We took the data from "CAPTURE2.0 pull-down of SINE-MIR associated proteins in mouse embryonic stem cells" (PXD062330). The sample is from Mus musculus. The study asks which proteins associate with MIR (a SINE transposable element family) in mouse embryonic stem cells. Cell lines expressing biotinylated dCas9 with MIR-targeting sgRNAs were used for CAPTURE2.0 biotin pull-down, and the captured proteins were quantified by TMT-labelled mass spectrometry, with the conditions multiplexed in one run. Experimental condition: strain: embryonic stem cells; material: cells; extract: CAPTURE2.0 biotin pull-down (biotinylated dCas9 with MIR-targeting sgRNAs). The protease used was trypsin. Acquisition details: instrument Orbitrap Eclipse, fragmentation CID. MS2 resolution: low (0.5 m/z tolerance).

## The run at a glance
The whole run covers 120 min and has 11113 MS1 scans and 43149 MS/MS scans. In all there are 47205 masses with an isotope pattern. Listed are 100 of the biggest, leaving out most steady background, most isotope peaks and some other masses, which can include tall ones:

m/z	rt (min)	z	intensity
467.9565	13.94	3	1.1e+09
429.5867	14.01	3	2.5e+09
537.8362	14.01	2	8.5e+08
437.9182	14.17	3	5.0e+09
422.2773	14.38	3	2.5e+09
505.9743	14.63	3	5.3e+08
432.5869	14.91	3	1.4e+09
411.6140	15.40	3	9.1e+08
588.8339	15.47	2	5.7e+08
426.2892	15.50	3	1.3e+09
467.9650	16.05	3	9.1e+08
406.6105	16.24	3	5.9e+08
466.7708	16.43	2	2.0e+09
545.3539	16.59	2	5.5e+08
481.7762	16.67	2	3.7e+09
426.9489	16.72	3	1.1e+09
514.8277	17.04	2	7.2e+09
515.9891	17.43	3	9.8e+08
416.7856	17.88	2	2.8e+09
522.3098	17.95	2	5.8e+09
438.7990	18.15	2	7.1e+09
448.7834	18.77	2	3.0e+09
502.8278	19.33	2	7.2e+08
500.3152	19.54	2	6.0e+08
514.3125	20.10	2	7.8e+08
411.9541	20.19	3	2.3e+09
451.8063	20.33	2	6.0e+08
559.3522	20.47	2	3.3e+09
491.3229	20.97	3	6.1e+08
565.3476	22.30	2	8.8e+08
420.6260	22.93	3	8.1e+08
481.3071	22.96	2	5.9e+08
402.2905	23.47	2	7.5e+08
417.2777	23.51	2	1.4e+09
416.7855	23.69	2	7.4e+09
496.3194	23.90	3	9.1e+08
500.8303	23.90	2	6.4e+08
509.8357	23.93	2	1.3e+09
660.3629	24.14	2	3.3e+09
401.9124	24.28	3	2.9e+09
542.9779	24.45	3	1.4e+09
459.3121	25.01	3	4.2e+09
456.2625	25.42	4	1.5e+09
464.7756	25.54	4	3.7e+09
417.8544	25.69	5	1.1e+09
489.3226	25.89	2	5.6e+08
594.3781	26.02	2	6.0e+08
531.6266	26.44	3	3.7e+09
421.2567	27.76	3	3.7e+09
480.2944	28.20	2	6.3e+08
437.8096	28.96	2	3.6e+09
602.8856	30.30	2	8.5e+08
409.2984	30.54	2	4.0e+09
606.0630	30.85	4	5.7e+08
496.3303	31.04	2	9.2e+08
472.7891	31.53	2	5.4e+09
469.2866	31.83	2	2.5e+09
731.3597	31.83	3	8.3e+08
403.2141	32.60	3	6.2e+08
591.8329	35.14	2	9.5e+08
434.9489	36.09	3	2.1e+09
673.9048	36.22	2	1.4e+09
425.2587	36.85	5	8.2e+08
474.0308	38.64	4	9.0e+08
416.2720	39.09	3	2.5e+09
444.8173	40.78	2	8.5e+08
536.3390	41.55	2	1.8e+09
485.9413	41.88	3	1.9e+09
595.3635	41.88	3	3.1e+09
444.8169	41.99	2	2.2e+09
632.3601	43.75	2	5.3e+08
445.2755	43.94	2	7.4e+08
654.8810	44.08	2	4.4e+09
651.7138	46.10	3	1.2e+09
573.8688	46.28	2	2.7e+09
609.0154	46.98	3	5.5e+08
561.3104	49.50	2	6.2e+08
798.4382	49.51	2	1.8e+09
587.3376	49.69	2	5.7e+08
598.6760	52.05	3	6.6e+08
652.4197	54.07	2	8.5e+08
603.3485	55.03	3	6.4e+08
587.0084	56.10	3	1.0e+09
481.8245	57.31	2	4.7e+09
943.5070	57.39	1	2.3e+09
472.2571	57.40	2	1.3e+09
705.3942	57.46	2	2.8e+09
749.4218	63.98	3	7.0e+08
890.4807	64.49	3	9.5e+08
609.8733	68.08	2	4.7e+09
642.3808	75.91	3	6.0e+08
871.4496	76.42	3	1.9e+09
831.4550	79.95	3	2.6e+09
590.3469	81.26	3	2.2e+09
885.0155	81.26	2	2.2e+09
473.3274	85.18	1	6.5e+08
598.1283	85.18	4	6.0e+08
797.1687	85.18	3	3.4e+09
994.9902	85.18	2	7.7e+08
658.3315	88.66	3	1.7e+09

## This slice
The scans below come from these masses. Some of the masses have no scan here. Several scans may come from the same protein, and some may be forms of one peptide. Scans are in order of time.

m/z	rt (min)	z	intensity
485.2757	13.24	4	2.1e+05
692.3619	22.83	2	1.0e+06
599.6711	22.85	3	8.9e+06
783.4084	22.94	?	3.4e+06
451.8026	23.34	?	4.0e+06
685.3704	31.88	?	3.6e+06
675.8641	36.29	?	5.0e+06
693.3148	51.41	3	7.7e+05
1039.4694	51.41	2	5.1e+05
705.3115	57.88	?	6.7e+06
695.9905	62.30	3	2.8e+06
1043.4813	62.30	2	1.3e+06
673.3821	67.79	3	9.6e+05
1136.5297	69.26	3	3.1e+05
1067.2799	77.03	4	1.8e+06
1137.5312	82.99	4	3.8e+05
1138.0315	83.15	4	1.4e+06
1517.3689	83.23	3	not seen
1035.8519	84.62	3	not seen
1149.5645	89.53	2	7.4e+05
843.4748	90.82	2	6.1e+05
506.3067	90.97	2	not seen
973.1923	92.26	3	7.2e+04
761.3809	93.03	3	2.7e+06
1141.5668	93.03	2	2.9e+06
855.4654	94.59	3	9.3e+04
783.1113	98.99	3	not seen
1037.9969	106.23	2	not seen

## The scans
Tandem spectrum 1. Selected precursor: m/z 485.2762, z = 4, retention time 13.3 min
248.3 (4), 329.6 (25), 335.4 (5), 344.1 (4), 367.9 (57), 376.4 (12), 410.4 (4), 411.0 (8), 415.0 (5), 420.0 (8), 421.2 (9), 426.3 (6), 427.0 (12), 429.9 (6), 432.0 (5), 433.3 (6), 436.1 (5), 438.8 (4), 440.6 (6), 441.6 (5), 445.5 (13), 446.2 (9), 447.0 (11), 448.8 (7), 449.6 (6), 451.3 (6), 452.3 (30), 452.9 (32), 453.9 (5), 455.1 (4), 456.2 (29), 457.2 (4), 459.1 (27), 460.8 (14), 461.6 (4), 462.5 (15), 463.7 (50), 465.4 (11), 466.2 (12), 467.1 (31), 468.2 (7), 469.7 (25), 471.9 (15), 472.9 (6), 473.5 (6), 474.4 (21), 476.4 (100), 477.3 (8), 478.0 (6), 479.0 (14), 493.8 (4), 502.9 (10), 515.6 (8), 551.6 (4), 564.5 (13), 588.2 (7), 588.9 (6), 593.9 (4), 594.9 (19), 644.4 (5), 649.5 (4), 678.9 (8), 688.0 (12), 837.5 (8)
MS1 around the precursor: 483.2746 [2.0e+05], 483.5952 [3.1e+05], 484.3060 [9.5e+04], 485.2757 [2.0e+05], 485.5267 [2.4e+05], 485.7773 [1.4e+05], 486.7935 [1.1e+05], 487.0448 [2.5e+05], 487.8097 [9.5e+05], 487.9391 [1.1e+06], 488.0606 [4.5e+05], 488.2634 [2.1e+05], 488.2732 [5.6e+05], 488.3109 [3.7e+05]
Ion assignments: y1 (376.4) | y2 (463.7) | y3 (564.5) | y6 (837.5) | b5++ (551.6) | b5+++ (367.9) | b7++ (644.4) | b8++ (688.0) | y2-H2O (445.5) | b8-H2O++ (678.9)
Candidates:
1) [TMT6plex]-RK[TMT6plex]QDDEGSTSK[TMT6plex]	0.98
From: X-ray repair cross-complementing protein 6 (Xrcc6, P23475)

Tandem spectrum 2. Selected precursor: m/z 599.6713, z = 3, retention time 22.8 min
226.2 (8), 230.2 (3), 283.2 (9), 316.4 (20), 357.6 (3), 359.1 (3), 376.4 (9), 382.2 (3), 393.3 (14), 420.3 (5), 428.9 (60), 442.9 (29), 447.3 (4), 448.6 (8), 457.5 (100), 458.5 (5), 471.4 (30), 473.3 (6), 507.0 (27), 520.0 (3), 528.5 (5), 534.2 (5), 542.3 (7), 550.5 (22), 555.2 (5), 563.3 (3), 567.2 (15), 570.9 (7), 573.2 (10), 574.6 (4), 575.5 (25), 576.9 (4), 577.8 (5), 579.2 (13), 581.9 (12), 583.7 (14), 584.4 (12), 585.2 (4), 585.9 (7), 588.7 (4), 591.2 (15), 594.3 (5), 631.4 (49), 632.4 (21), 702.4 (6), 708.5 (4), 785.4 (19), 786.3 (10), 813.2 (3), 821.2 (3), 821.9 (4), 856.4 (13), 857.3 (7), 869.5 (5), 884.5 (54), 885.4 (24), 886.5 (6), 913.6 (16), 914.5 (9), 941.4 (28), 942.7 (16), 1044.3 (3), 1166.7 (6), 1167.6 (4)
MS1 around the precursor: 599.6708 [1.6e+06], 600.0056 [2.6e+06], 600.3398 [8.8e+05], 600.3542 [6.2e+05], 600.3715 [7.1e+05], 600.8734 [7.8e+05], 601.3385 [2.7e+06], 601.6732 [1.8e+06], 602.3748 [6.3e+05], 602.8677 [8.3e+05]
Ion assignments: y1 (376.4) | y2 (447.3) | y3 (534.2) | y4 (631.4) | y4++ (316.4) | y6 (856.4) | y6++ (428.9) | y7 (913.6) | y7++ (457.5) | y8++ (507.0) | y9++ (542.3) | y10++ (570.9) | b8++ (357.6) | b9 (785.4) | b9++ (393.3) | b10 (884.5) | b10++ (442.9) | b11 (941.4) | b11++ (471.4) | b13 (1166.7) | b13++ (583.7) | b16-H2O++ (702.4) | b9 isotope (786.3) | y6 isotope (857.3) | b10 isotope (885.4) | y7 isotope (914.5) | b13 isotope (1167.6)
Candidates:
1) [TMT6plex]-AGAGGGGGAVGPQPSAK[TMT6plex]	0.99
From: Centromere protein V (Cenpv, Q9CXS4)

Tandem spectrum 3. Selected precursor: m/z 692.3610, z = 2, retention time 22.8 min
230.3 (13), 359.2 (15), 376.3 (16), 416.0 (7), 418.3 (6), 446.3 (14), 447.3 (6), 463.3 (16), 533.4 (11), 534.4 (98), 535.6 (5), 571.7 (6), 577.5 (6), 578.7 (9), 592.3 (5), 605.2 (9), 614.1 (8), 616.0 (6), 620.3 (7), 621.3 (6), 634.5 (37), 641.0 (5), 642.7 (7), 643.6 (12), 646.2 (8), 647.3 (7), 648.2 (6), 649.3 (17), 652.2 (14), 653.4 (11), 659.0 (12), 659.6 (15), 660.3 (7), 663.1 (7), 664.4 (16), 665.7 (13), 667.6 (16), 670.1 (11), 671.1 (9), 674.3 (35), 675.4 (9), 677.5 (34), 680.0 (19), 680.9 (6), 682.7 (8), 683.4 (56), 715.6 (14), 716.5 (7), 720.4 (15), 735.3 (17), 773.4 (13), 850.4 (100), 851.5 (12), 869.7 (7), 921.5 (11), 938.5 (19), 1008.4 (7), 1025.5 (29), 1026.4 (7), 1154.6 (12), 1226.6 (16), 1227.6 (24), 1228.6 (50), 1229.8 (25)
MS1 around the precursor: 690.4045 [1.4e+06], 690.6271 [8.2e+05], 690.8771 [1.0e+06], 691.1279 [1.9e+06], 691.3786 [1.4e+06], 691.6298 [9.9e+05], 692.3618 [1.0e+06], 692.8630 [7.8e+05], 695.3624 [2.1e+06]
Ion assignments: y1 (376.3) | y2 (463.3) | y3 (534.4) | y4 (649.3) | y5 (720.4) | y7 (938.5) | y8 (1025.5) | b1 (359.2) | b2 (446.3) | b3 (533.4) | b4 (664.4) | b5 (735.3) | b6 (850.4) | b7 (921.5) | b8 (1008.4) | b4-H2O (646.2) | a2 (418.3) | parent-H2O++ (683.4) | y8 isotope (1026.4)
Candidates:
1) [TMT6plex]-ESSMADASK[TMT6plex]	0.99
From: Paired amphipathic helix protein Sin3a (Sin3a, Q60520)

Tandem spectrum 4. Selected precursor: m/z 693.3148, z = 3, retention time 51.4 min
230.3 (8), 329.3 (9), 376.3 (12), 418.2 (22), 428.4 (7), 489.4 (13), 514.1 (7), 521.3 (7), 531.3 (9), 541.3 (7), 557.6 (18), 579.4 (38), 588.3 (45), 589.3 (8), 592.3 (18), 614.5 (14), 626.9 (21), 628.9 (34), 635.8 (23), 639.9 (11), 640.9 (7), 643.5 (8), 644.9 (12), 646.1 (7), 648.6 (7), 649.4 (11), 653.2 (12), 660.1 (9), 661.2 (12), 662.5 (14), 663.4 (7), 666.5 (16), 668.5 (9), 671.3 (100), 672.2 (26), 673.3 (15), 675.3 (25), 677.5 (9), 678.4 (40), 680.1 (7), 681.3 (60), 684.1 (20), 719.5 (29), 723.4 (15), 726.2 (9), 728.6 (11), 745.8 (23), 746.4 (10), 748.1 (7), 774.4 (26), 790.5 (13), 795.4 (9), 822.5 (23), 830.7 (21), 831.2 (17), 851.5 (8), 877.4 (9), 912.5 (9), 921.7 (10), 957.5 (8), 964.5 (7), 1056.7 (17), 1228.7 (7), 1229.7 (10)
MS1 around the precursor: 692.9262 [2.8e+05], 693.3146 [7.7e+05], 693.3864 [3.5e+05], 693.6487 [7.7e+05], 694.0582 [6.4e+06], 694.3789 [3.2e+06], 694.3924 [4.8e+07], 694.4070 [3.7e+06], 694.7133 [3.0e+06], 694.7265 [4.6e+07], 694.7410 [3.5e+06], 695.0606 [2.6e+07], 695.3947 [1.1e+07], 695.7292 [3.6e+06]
Ion assignments: y3 (418.2) | y4 (531.3) | y5 (588.3) | y6 (719.5) | y7 (790.5) | y8 (877.4) | y9 (964.5) | y12++ (648.6) | b3 (579.4) | b6 (912.5) | b10++ (644.9) | b12++ (745.8) | b13++ (774.4) | b14++ (831.2) | b9-H2O++ (592.3) | b11-H2O++ (671.3) | y5 isotope (589.3)
Candidates:
1) [TMT6plex]-YDAFGEDSSSAMGIENR	0.99
From: Nucleolar protein 58 (Nop58, Q6DFW4)

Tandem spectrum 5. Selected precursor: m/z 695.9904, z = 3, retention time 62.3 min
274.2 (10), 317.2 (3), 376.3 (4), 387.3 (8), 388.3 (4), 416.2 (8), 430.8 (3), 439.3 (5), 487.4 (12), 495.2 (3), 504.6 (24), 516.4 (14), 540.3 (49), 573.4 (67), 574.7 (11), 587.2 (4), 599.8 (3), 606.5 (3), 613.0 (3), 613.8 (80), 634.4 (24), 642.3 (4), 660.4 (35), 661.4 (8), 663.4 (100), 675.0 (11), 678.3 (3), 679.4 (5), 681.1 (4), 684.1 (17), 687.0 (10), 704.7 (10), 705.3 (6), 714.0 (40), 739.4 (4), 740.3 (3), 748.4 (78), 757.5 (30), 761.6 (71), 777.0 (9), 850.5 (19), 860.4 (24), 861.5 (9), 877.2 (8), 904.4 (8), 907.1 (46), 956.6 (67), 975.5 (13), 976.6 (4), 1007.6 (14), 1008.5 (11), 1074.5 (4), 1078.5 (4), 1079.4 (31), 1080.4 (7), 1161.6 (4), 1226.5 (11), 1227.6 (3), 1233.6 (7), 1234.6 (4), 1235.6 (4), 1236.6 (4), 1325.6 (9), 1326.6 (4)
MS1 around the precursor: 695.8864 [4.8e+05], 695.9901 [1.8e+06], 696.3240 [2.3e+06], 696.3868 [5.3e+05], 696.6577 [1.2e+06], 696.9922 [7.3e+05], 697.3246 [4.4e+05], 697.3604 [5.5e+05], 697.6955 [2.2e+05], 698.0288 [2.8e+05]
Ion assignments: y2 (274.2) | y3 (387.3) | y4 (516.4) | y5 (573.4) | y6 (660.4) | y7 (761.6) | y8 (860.4) | y8++ (430.8) | y9 (1007.6) | y9++ (504.6) | y10 (1078.5) | b2 (487.4) | b5 (877.2) | b7 (1079.4) | b8 (1226.5) | b8++ (613.8) | b9 (1325.6) | b10++ (714.0) | b11++ (757.5) | b13++ (850.5) | b14++ (907.1) | b15++ (956.6) | b11-H2O++ (748.4) | b12-H2O++ (777.0) | y6 isotope (661.4) | y8 isotope (861.5) | b7 isotope (1080.4) | b8 isotope (1227.6) | b9 isotope (1326.6)
Candidates:
1) [TMT6plex]-C[Carbamidomethyl]PDC[Carbamidomethyl]DMAFVTSGELVR	0.99
From: Transcriptional repressor CTCF (Ctcf, Q61164)

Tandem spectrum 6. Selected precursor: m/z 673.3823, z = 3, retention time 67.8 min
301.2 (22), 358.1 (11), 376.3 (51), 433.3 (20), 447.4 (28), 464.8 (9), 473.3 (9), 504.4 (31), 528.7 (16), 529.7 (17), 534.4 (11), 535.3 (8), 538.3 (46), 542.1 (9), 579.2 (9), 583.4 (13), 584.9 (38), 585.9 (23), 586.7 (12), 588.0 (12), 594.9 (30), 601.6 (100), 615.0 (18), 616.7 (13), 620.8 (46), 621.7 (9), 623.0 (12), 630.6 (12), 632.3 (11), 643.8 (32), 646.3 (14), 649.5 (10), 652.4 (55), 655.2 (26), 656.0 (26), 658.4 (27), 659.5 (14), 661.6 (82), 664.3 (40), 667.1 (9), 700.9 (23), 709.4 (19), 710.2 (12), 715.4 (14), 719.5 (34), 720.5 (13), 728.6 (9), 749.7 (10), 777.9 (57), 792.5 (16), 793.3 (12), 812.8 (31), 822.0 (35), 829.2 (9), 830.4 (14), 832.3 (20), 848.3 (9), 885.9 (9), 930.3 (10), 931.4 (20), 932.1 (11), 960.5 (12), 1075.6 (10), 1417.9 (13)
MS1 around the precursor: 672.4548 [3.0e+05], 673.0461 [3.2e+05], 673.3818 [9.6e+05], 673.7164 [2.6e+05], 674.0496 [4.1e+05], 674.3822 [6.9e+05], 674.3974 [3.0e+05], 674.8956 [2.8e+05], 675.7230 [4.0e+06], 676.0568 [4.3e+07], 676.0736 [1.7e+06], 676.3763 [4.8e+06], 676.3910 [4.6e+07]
Ion assignments: y1 (376.3) | y2 (447.4) | y3 (504.4) | y4 (601.6) | y5 (715.4) | y6 (830.4) | b4 (719.5) | b6 (960.5) | b7 (1075.6) | b7++ (538.3) | b8++ (594.9) | b9++ (652.4) | b10 (1417.9) | b10++ (709.4) | b13++ (822.0) | y4-H2O (583.4) | y8++ or b7-H2O++ (529.7) | b4 isotope (720.5)
Candidates:
1) [TMT6plex]-NIYVLQDLDNPGAK[TMT6plex]	0.99
From: X-ray repair cross-complementing protein 6 (Xrcc6, P23475)

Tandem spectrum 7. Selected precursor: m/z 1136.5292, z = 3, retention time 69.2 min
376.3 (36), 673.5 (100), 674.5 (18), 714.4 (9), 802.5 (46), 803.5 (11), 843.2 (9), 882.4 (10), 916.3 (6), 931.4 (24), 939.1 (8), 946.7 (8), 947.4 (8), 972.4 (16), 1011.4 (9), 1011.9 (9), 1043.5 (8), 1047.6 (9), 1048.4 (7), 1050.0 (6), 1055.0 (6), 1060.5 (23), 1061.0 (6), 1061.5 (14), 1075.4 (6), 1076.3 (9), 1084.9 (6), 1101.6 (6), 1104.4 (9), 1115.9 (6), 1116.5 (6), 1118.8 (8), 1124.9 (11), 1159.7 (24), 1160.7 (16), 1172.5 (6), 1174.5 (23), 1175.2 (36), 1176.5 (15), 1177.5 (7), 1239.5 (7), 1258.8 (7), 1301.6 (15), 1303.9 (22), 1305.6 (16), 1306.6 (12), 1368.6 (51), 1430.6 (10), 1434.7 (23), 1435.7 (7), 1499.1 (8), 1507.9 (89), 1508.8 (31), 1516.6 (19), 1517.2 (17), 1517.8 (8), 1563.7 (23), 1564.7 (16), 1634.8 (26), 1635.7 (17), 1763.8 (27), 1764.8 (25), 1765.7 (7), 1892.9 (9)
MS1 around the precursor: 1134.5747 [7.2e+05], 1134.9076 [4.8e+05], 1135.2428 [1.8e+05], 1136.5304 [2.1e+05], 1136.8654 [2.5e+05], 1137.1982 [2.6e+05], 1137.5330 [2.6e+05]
Ion assignments: y1 (376.3) | y4 (673.5) | y5 (802.5) | y7 (1060.5) | y8 (1159.7) | y9 (1258.8) | b7 (1047.6) | b8 (1176.5) | b9 (1305.6) | b10 (1434.7) | b11 (1563.7) | b12 (1634.8) | b13 (1763.8) | b13++ (882.4) | b14 (1892.9) | b15++ (1011.4) | b16++ (1075.4) | b17++ (1124.9) | b18++ (1174.5) | b20++ (1303.9) | b24++ (1516.6) | b17-H2O++ (1115.9) | b24-H2O++ (1507.9) | y4 isotope (674.5) | y5 isotope (803.5) | b7 isotope (1048.4) | y8 isotope (1160.7) | b8 isotope (1177.5) | b9 isotope (1306.6) | b10 isotope (1435.7) | b11 isotope (1564.7) | b12 isotope (1635.7) | b13 isotope (1764.8)
Candidates:
1) [TMT6plex]-AEVEEEMEEEEAEEEQVVEEEPTVK[TMT6plex]	0.99
From: Nucleolar protein 58 (Nop58, Q6DFW4)

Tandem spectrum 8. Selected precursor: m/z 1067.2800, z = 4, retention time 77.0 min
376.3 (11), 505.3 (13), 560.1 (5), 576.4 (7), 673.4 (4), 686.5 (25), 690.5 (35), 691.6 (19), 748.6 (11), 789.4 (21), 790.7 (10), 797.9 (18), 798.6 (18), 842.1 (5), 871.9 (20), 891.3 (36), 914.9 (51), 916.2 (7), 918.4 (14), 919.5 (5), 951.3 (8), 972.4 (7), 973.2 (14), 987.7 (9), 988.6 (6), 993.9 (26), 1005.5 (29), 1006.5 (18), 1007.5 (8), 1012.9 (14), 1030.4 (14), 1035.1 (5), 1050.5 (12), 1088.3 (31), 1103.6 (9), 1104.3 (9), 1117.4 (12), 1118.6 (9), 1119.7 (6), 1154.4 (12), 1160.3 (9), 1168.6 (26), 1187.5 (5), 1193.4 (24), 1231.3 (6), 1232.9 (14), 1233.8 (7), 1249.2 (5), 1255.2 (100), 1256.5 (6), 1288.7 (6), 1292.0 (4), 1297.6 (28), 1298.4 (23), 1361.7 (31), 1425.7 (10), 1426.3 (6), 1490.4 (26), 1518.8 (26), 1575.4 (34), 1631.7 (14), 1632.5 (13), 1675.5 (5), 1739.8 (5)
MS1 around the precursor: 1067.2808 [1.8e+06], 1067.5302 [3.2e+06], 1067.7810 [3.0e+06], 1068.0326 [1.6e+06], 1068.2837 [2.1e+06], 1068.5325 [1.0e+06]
Ion assignments: y1 (376.3) | y2 (505.3) | y3 (576.4) | y4 (690.5) | y5 (789.4) | y6 (918.4) | y7 (1005.5) | y8 (1118.6) | y8++ (560.1) | y10 (1288.7) | y30+++ (1292.0) | b9++ (748.6) | b10++ (797.9) | b12++ (891.3) | b13++ (972.4) | b15++ (1103.6) | b17++ (1232.9) | b18++ (1297.6) | b24++ (1631.7) | y4-NH3 (673.4) | y4 isotope (691.6) | y6 isotope (919.5) | y7 isotope (1006.5) | y8 isotope (1119.7)
Candidates:
1) [TMT6plex]-YTEEGK[TMT6plex]DVDVSVYDFEEEQQEGLLSEVNAEK[TMT6plex]	0.99
From: Transcriptional repressor CTCF (Ctcf, Q61164)

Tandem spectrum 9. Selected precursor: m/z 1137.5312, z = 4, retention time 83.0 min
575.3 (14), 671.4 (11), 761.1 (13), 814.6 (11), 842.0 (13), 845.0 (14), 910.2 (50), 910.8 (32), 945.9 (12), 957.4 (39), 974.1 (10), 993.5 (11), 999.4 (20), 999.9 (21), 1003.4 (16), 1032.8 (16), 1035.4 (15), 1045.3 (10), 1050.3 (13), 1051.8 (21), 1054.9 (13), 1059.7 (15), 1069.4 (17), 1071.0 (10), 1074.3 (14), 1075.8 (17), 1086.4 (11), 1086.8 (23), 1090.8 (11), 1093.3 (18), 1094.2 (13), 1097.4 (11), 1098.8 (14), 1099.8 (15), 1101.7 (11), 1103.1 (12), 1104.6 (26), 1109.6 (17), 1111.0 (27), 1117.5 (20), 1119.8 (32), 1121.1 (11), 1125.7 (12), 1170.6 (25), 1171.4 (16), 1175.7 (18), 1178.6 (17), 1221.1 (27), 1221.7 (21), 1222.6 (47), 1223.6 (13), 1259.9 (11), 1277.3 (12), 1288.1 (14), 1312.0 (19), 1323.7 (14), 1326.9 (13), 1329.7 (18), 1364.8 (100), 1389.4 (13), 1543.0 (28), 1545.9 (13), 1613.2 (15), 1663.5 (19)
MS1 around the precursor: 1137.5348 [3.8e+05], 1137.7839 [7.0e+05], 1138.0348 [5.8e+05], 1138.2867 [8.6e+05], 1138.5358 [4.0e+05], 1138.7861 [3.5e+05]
Ion assignments: y9 (1125.7) | y10 (1222.6) | y11 (1323.7) | y16++ (910.8) | y18++ (1003.4) | y20++ (1104.6) | y22++ (1175.7) | b16++ (1099.8) | b18++ (1170.6) | b19++ (1221.1) | b22++ (1364.8) | b27++ (1613.2) | b28++ (1663.5) | y10 isotope (1223.6)
Candidates:
1) [TMT6plex]-K[TMT6plex]EPDAEPAEGEEEEAQAATTDAPNGDLTPEMILSMMDR	0.90
From: Transcriptional repressor CTCF (Ctcf, Q61164)

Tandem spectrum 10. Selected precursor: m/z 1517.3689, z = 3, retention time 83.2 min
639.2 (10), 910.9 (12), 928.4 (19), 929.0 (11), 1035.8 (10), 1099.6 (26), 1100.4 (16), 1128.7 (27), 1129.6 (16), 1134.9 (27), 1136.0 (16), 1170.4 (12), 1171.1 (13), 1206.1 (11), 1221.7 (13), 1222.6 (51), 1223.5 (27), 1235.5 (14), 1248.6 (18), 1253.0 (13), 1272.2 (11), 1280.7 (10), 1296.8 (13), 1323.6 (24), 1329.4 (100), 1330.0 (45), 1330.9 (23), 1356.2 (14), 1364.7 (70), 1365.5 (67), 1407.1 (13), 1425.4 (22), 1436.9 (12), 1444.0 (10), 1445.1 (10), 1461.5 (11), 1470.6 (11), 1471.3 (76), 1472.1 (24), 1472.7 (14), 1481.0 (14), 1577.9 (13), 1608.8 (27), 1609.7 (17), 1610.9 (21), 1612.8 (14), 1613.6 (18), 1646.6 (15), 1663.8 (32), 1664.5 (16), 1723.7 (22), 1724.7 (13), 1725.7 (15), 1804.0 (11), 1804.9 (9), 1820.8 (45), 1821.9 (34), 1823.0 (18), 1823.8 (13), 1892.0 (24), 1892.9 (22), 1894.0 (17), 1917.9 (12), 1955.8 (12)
Ion assignments: y5 (639.2) | y10 (1222.6) | y11 (1323.6) | y12 (1436.9) | y14 (1608.8) | y15 (1723.7) | y16 (1820.8) | y17 (1892.0) | b4 (928.4) | b6 (1128.7) | b8 (1296.8) | b15++ (1035.8) | b16++ (1099.6) | b21++ (1329.4) | b22++ (1364.7) | b24++ (1470.6) | b27++ (1613.6) | b28++ (1663.8) | b33++ (1955.8) | b6 isotope (1129.6) | y10 isotope (1223.5) | y14 isotope (1609.7) | y15 isotope (1724.7) | y16 isotope (1821.9) | y17 isotope (1892.9)
Candidates:
1) [TMT6plex]-K[TMT6plex]EPDAEPAEGEEEEAQAATTDAPN[Deamidated]GDLTPEMILSMMDR via the M+2 peak	0.90
From: Transcriptional repressor CTCF (Ctcf, Q61164)

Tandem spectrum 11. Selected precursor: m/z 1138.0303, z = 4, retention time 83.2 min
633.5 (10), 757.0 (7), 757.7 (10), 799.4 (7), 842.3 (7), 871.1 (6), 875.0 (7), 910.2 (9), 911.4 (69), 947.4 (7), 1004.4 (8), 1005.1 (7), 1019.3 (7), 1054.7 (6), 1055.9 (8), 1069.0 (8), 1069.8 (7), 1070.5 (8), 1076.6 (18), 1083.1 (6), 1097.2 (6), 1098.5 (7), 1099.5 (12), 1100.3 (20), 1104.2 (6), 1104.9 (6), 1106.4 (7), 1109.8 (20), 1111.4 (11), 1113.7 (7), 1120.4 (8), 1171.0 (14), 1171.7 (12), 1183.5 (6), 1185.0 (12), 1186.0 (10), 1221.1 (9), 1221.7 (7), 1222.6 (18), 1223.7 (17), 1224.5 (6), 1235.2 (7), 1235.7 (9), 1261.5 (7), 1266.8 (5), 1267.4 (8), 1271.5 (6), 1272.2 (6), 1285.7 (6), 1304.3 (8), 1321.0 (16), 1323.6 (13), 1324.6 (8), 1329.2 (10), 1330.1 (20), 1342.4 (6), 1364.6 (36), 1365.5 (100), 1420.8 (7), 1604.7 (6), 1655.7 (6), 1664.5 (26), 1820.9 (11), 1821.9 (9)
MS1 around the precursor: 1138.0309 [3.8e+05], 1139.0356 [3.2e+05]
Ion assignments: y10 (1222.6) | y11 (1323.6) | y16 (1820.9) | y19++ (1054.7) | y20++ (1104.9) | b12++ (871.1) | b16++ (1099.5) | b18++ (1171.0) | b19++ (1221.1) | b21++ (1329.2) | b22++ (1364.6) | y16++ or b4-NH3 (911.4) | y10 isotope (1223.7) | y11 isotope (1324.6) | y16 isotope (1821.9)
Candidates:
1) [TMT6plex]-K[TMT6plex]EPDAEPAEGEEEEAQAATTDAPN[Deamidated]GDLTPEMILSMMDR via the M+1 peak	0.60
2) another sequence or form	0.40
From: Transcriptional repressor CTCF (Ctcf, Q61164), if the peptide is right

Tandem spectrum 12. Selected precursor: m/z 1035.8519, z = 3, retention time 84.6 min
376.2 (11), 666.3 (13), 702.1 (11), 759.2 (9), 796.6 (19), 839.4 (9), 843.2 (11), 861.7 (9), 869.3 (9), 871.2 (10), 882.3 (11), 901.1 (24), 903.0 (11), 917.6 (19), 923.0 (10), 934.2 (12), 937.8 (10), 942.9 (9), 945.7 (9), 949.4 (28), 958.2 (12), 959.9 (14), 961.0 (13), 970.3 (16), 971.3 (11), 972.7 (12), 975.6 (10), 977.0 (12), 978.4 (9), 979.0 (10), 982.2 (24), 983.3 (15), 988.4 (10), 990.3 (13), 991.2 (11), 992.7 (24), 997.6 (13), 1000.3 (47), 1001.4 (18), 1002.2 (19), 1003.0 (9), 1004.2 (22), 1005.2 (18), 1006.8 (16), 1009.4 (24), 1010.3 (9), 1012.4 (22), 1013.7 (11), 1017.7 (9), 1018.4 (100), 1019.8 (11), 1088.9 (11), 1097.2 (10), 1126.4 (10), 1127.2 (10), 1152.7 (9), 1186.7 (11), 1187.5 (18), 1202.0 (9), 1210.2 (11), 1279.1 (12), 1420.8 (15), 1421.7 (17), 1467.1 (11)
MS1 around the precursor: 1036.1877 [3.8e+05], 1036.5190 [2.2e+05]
Ion assignments: y1 (376.2) | y5 (796.6) | b8 (1186.7) | b10 (1420.8) | b15++ (1004.2) | b10 isotope (1421.7)
Candidates:
1) [TMT6plex]-EVLNDTWVSFPSWSEDSTFVSSK[TMT6plex]	0.90
From: Paired amphipathic helix protein Sin3a (Sin3a, Q60520) (or a close relative)

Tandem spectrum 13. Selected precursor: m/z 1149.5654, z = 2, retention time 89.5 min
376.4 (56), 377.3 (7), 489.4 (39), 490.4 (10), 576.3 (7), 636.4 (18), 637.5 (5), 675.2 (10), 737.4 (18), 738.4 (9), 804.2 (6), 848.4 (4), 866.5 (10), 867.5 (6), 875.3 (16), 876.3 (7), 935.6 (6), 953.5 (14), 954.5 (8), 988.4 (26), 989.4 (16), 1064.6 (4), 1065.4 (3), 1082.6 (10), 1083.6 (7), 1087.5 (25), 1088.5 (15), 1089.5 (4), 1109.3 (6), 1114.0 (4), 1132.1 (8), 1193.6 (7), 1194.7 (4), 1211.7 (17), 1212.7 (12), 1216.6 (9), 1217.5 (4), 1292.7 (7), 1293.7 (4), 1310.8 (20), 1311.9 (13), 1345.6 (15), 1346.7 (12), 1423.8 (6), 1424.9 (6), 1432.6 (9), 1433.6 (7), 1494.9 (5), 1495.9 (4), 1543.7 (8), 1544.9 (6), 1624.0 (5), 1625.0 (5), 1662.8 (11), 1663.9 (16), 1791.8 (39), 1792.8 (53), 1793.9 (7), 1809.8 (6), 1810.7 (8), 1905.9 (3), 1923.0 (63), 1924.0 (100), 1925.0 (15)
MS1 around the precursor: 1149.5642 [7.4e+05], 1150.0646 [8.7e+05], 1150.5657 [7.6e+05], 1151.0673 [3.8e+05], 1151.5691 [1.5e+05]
Ion assignments: y1 (376.4) | y2 (489.4) | y3 (636.4) | y4 (737.4) | y5 (866.5) | y6 (953.5) | y7 (1082.6) | y8 (1211.7) | y9 (1310.8) | y10 (1423.8) | y11 (1494.9) | y12 (1624.0) | y15 (1923.0) | b5 (576.3) | b6 (675.2) | b7 (804.2) | b8 (875.3) | b9 (988.4) | b10 (1087.5) | b11 (1216.6) | b12 (1345.6) | b13 (1432.6) | b15 (1662.8) | b16 (1809.8) | y6-H2O (935.6) | y7-H2O (1064.6) | y8-H2O (1193.6) | y9-H2O (1292.7) | b14-H2O (1543.7) | b16-H2O (1791.8) | y1 isotope (377.3) | y2 isotope (490.4) | y3 isotope (637.5) | y4 isotope (738.4) | y5 isotope (867.5) | b8 isotope (876.3) | y6 isotope (954.5) | b9 isotope (989.4) | y7-H2O isotope (1065.4) | y7 isotope (1083.6) | b10 isotope (1088.5) | y8-H2O isotope (1194.7) | y8 isotope (1212.7) | b11 isotope (1217.5) | y9 isotope (1311.9) | b12 isotope (1346.7) | y10 isotope (1424.9) | b13 isotope (1433.6) | y11 isotope (1495.9) | b14-H2O isotope (1544.9) | y12 isotope (1625.0) | b16 isotope (1810.7)
Candidates:
1) [Acetyl]-M[Oxidation]EGEAVEAIVEESETFIK[TMT6plex]	0.99
From: Transcriptional repressor CTCF (Ctcf, Q61164)

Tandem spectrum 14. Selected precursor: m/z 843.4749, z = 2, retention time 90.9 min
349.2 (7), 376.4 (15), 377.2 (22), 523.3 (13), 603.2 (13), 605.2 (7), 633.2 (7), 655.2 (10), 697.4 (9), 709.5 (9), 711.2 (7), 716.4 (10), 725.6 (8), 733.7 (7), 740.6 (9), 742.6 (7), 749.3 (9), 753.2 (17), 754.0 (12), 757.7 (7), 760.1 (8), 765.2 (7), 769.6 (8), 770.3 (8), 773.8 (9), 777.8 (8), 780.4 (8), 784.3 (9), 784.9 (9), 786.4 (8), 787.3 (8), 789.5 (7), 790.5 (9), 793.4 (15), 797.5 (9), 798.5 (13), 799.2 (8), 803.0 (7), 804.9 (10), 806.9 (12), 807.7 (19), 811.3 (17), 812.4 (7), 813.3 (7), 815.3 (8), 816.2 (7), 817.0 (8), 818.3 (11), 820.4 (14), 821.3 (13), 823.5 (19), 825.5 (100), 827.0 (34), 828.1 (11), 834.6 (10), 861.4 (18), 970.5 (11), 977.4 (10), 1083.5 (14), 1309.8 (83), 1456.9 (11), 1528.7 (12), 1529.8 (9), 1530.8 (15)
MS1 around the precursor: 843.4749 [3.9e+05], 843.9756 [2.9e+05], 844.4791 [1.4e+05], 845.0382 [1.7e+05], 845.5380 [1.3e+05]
Ion assignments: y1 (376.4) | y2 (523.3) | y3 (709.5) | y4 (823.5) | y5 (970.5) | y6 (1083.5) | y8 (1309.8) | b1 (377.2) | b3 (603.2) | b4 (716.4) | b6 (977.4) | a1 (349.2) | parent-H2O++ (834.6)
Candidates:
1) [TMT6plex]-FPELFNWFK[TMT6plex]	0.99
From: Paired amphipathic helix protein Sin3a (Sin3a, Q60520)

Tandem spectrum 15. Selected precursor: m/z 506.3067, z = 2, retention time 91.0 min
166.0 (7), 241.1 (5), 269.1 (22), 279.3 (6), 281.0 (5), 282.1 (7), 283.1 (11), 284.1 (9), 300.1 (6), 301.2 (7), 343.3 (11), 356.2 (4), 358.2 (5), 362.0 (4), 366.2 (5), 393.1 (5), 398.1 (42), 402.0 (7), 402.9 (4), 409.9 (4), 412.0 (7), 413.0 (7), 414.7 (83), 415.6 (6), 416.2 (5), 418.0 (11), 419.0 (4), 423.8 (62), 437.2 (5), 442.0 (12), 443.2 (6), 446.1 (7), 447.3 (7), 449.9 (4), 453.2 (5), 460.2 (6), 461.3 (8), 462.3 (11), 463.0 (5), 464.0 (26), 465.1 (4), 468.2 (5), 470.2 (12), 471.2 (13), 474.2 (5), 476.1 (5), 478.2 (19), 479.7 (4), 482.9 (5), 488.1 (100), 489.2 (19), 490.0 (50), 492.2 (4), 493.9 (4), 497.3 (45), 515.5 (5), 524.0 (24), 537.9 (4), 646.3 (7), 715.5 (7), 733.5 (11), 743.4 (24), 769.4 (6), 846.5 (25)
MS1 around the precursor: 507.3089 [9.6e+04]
Ion assignments: no assignments
Candidates: no reliable match

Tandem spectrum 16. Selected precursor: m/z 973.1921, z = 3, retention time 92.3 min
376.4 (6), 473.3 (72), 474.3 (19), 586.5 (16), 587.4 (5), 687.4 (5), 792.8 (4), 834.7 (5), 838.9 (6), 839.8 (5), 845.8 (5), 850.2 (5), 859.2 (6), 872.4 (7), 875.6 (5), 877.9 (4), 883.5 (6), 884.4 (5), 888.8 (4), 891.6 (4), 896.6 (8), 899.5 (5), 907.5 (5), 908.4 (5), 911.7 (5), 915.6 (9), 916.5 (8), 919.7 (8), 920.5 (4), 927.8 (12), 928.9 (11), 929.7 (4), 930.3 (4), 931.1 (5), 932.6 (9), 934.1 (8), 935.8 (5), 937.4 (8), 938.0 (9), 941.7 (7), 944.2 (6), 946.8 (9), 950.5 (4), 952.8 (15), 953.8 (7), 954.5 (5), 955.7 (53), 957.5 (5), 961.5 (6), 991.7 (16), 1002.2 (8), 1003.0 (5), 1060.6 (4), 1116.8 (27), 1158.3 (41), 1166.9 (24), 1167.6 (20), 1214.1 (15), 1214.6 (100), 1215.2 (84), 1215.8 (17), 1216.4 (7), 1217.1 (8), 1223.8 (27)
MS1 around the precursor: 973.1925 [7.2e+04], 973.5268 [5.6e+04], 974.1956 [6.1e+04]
Ion assignments: y1 (376.4) | y2 (473.3) | y3 (586.5) | y4 (687.4) | y6 (915.6) | b13++ (838.9) | b15++ (952.8) | b20-H2O++ (1214.1) | y19++ or b19++ (1166.9) | y2 isotope (474.3) | y3 isotope (587.4)
Candidates:
1) [TMT6plex]-NLEALALDMMESEQVVDLTLPK[TMT6plex]	0.90
From: X-ray repair cross-complementing protein 6 (Xrcc6, P23475)

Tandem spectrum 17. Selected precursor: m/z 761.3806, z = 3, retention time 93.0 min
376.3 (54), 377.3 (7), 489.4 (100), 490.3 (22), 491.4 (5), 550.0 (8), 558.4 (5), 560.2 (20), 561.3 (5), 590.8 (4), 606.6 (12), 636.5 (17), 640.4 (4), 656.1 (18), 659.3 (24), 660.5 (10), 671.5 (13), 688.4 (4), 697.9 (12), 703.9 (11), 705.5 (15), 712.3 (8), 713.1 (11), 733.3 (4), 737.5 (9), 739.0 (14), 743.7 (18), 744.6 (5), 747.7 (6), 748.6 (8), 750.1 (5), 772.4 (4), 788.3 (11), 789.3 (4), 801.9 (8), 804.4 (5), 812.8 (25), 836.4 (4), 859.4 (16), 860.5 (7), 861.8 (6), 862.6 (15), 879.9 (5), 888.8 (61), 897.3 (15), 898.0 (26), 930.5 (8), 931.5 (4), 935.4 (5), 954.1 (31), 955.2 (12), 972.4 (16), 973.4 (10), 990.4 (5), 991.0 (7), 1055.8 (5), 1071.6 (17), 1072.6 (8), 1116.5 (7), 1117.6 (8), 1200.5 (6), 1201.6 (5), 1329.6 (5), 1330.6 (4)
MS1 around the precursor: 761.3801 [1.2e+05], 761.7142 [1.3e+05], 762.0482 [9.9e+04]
Relative to scan 13, the neutral mass is about 16.00 Da lighter. Shared peaks include scan 13's y1, y2, y3 and y4. Shifted by that mass: that scan's b5 to 560.2, b6 to 659.3, b7 to 788.3, b8 to 859.4, b9 to 972.4.
Ion assignments: y1 (376.3) | y2 (489.4) | y3 (636.5) | y4 (737.5) | y8++ (606.6) | y9++ (656.1) | y12++ (812.8) | b5 (560.2) | b6 (659.3) | b7 (788.3) | b8 (859.4) | b9 (972.4) | b10 (1071.6) | b11 (1200.5) | b12 (1329.6) | b17++ (954.1) | y11-H2O++ (739.0) | b16++ or y14++ (897.3) | y1 isotope (377.3) | y2 isotope (490.3) | b5 isotope (561.3) | b7 isotope (789.3) | b8 isotope (860.5) | b9 isotope (973.4) | b10 isotope (1072.6) | b11 isotope (1201.6) | b12 isotope (1330.6)
Candidates:
1) [Acetyl]-MEGEAVEAIVEESETFIK[TMT6plex]	0.99
From: Transcriptional repressor CTCF (Ctcf, Q61164)

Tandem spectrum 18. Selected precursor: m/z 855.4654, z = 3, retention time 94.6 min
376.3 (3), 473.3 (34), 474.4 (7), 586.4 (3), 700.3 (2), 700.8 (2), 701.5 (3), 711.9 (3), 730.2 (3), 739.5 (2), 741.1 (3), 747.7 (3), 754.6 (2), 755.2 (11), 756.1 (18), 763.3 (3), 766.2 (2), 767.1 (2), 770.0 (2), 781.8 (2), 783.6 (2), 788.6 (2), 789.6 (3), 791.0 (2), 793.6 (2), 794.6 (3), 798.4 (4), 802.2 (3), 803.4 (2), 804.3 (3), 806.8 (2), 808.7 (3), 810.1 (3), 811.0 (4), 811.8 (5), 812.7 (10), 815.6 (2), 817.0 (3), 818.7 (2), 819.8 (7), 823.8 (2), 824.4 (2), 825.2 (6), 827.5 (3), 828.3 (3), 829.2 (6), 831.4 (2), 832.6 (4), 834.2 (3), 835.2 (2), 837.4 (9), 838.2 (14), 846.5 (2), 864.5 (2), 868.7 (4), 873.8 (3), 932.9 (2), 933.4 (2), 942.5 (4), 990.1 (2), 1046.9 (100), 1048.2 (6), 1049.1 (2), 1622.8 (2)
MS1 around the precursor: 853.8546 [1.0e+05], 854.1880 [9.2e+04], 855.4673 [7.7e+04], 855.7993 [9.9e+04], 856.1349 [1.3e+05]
Ion assignments: y1 (376.3) | y2 (473.3) | y3 (586.4) | y6 (942.5) | y12++ (794.6) | b12++ (755.2) | b13 (1622.8) | b13++ (811.8) | b16++ (990.1) | b17++ (1046.9) | y2 isotope (474.4)
Candidates:
1) [TMT6plex]-ILDMGFADTMNAIIENLPK[TMT6plex]	0.90
From: Probable ATP-dependent RNA helicase DDX10 (Ddx10, Q80Y44)

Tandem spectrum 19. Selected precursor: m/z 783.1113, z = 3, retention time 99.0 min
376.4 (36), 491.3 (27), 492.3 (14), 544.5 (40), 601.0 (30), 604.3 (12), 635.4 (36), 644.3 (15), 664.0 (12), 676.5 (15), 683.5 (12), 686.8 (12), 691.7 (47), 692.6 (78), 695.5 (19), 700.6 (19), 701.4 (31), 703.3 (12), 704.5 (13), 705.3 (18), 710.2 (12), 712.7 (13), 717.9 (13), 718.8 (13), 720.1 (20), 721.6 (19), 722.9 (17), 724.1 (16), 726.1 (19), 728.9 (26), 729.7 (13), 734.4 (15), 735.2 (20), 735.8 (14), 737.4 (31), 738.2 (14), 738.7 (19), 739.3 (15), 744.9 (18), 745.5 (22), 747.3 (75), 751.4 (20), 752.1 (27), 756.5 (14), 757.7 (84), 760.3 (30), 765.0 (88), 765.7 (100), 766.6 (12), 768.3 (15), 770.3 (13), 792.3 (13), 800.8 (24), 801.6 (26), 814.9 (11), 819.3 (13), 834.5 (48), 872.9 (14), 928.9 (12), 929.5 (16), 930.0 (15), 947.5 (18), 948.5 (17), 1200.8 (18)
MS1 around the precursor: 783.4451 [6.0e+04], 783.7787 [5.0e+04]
Ion assignments: y1 (376.4) | y2 (491.3) | y3 (604.3) | y5 (834.5) | y6 (947.5) | b4 (676.5) | b8++ (544.5) | b9 (1200.8) | b9++ (601.0) | b10++ (644.3) | b11++ (701.4) | b12++ (757.7) | b13++ (814.9) | b14++ (872.9) | b10-H2O++ (635.4) | y6-H2O or b15++ (929.5)
Candidates:
1) [TMT6plex]-VDTMIVQAISLLDDLDK[TMT6plex]	0.90
From: Nucleolar protein 58 (Nop58, Q6DFW4)

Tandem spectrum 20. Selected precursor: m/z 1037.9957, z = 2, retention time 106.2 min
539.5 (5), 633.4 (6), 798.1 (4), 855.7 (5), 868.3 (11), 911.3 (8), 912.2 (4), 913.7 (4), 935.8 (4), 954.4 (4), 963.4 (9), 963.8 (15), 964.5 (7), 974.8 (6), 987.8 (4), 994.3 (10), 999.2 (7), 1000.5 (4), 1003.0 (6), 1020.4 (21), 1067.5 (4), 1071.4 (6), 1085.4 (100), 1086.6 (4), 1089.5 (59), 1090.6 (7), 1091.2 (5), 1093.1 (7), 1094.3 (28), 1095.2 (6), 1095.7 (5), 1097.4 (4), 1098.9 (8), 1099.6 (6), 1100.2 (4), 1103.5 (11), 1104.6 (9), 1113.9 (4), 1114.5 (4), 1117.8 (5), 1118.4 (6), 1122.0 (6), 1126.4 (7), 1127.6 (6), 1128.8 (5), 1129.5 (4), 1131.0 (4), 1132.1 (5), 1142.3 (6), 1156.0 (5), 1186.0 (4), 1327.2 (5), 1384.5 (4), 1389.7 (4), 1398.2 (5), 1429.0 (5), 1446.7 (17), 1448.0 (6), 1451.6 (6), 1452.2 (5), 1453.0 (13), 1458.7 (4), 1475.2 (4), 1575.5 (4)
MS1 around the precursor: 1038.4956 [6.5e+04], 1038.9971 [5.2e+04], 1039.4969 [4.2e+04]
Ion assignments: no assignments
Candidates: not identified

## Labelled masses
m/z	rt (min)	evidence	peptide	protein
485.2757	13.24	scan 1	[TMT6plex]-RK[TMT6plex]QDDEGSTSK[TMT6plex]	Xrcc6
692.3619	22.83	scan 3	[TMT6plex]-ESSMADASK[TMT6plex]	Sin3a
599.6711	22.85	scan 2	[TMT6plex]-AGAGGGGGAVGPQPSAK[TMT6plex]	Cenpv
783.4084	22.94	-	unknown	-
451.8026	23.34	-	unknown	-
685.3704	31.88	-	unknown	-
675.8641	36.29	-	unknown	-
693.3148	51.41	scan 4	[TMT6plex]-YDAFGEDSSSAMGIENR	Nop58
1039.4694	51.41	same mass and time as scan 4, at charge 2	[TMT6plex]-YDAFGEDSSSAMGIENR	Nop58
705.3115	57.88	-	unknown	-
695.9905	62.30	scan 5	[TMT6plex]-C[Carbamidomethyl]PDC[Carbamidomethyl]DMAFVTSGELVR	Ctcf
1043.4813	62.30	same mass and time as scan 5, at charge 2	[TMT6plex]-C[Carbamidomethyl]PDC[Carbamidomethyl]DMAFVTSGELVR	Ctcf
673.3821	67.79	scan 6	[TMT6plex]-NIYVLQDLDNPGAK[TMT6plex]	Xrcc6
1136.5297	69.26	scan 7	[TMT6plex]-AEVEEEMEEEEAEEEQVVEEEPTVK[TMT6plex]	Nop58
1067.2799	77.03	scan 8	[TMT6plex]-YTEEGK[TMT6plex]DVDVSVYDFEEEQQEGLLSEVNAEK[TMT6plex]	Ctcf
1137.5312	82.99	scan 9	[TMT6plex]-K[TMT6plex]EPDAEPAEGEEEEAQAATTDAPNGDLTPEMILSMMDR	Ctcf
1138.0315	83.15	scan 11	[TMT6plex]-K[TMT6plex]EPDAEPAEGEEEEAQAATTDAPN[Deamidated]GDLTPEMILSMMDR via the M+1 peak (uncertain)	Ctcf, if the peptide is right
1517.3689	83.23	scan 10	[TMT6plex]-K[TMT6plex]EPDAEPAEGEEEEAQAATTDAPN[Deamidated]GDLTPEMILSMMDR via the M+2 peak	Ctcf
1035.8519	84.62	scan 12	[TMT6plex]-EVLNDTWVSFPSWSEDSTFVSSK[TMT6plex]	Sin3a (or a close relative)
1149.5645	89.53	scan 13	[Acetyl]-M[Oxidation]EGEAVEAIVEESETFIK[TMT6plex]	Ctcf
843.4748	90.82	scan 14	[TMT6plex]-FPELFNWFK[TMT6plex]	Sin3a
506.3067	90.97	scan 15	unknown	-
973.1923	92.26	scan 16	[TMT6plex]-NLEALALDMMESEQVVDLTLPK[TMT6plex]	Xrcc6
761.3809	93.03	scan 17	[Acetyl]-MEGEAVEAIVEESETFIK[TMT6plex]	Ctcf
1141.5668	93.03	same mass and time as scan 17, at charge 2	[Acetyl]-MEGEAVEAIVEESETFIK[TMT6plex]	Ctcf
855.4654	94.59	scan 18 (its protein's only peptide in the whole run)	[TMT6plex]-ILDMGFADTMNAIIENLPK[TMT6plex]	Ddx10 (rests on one peptide)
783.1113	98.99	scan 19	[TMT6plex]-VDTMIVQAISLLDDLDK[TMT6plex]	Nop58
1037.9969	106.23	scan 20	unknown	-

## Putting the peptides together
- Scans 1, 6 and 16: 3 peptides of X-ray repair cross-complementing protein 6 (Xrcc6, P23475). These scans cover residues 99-112, 487-508 and 541-551 of its 608 residues.
- Scans 3, 12 and 14: 3 peptides of Paired amphipathic helix protein Sin3a (Sin3a, Q60520). These scans cover residues 450-458, 512-520 and 580-602 of its 1274 residues. 1 of the peptides could also come from a close relative.
- Scans 4, 7 and 19: 3 peptides of Nucleolar protein 58 (Nop58, Q6DFW4). These scans cover residues 158-174, 372-388 and 468-492 of its 536 residues.
- Scans 5, 8, 9, 10, 13 and 17: 4 peptides of Transcriptional repressor CTCF (Ctcf, Q61164). These scans cover residues 1-18, 214-244, 324-339 and 699-736 of its 736 residues. Scan 11 may belong here too.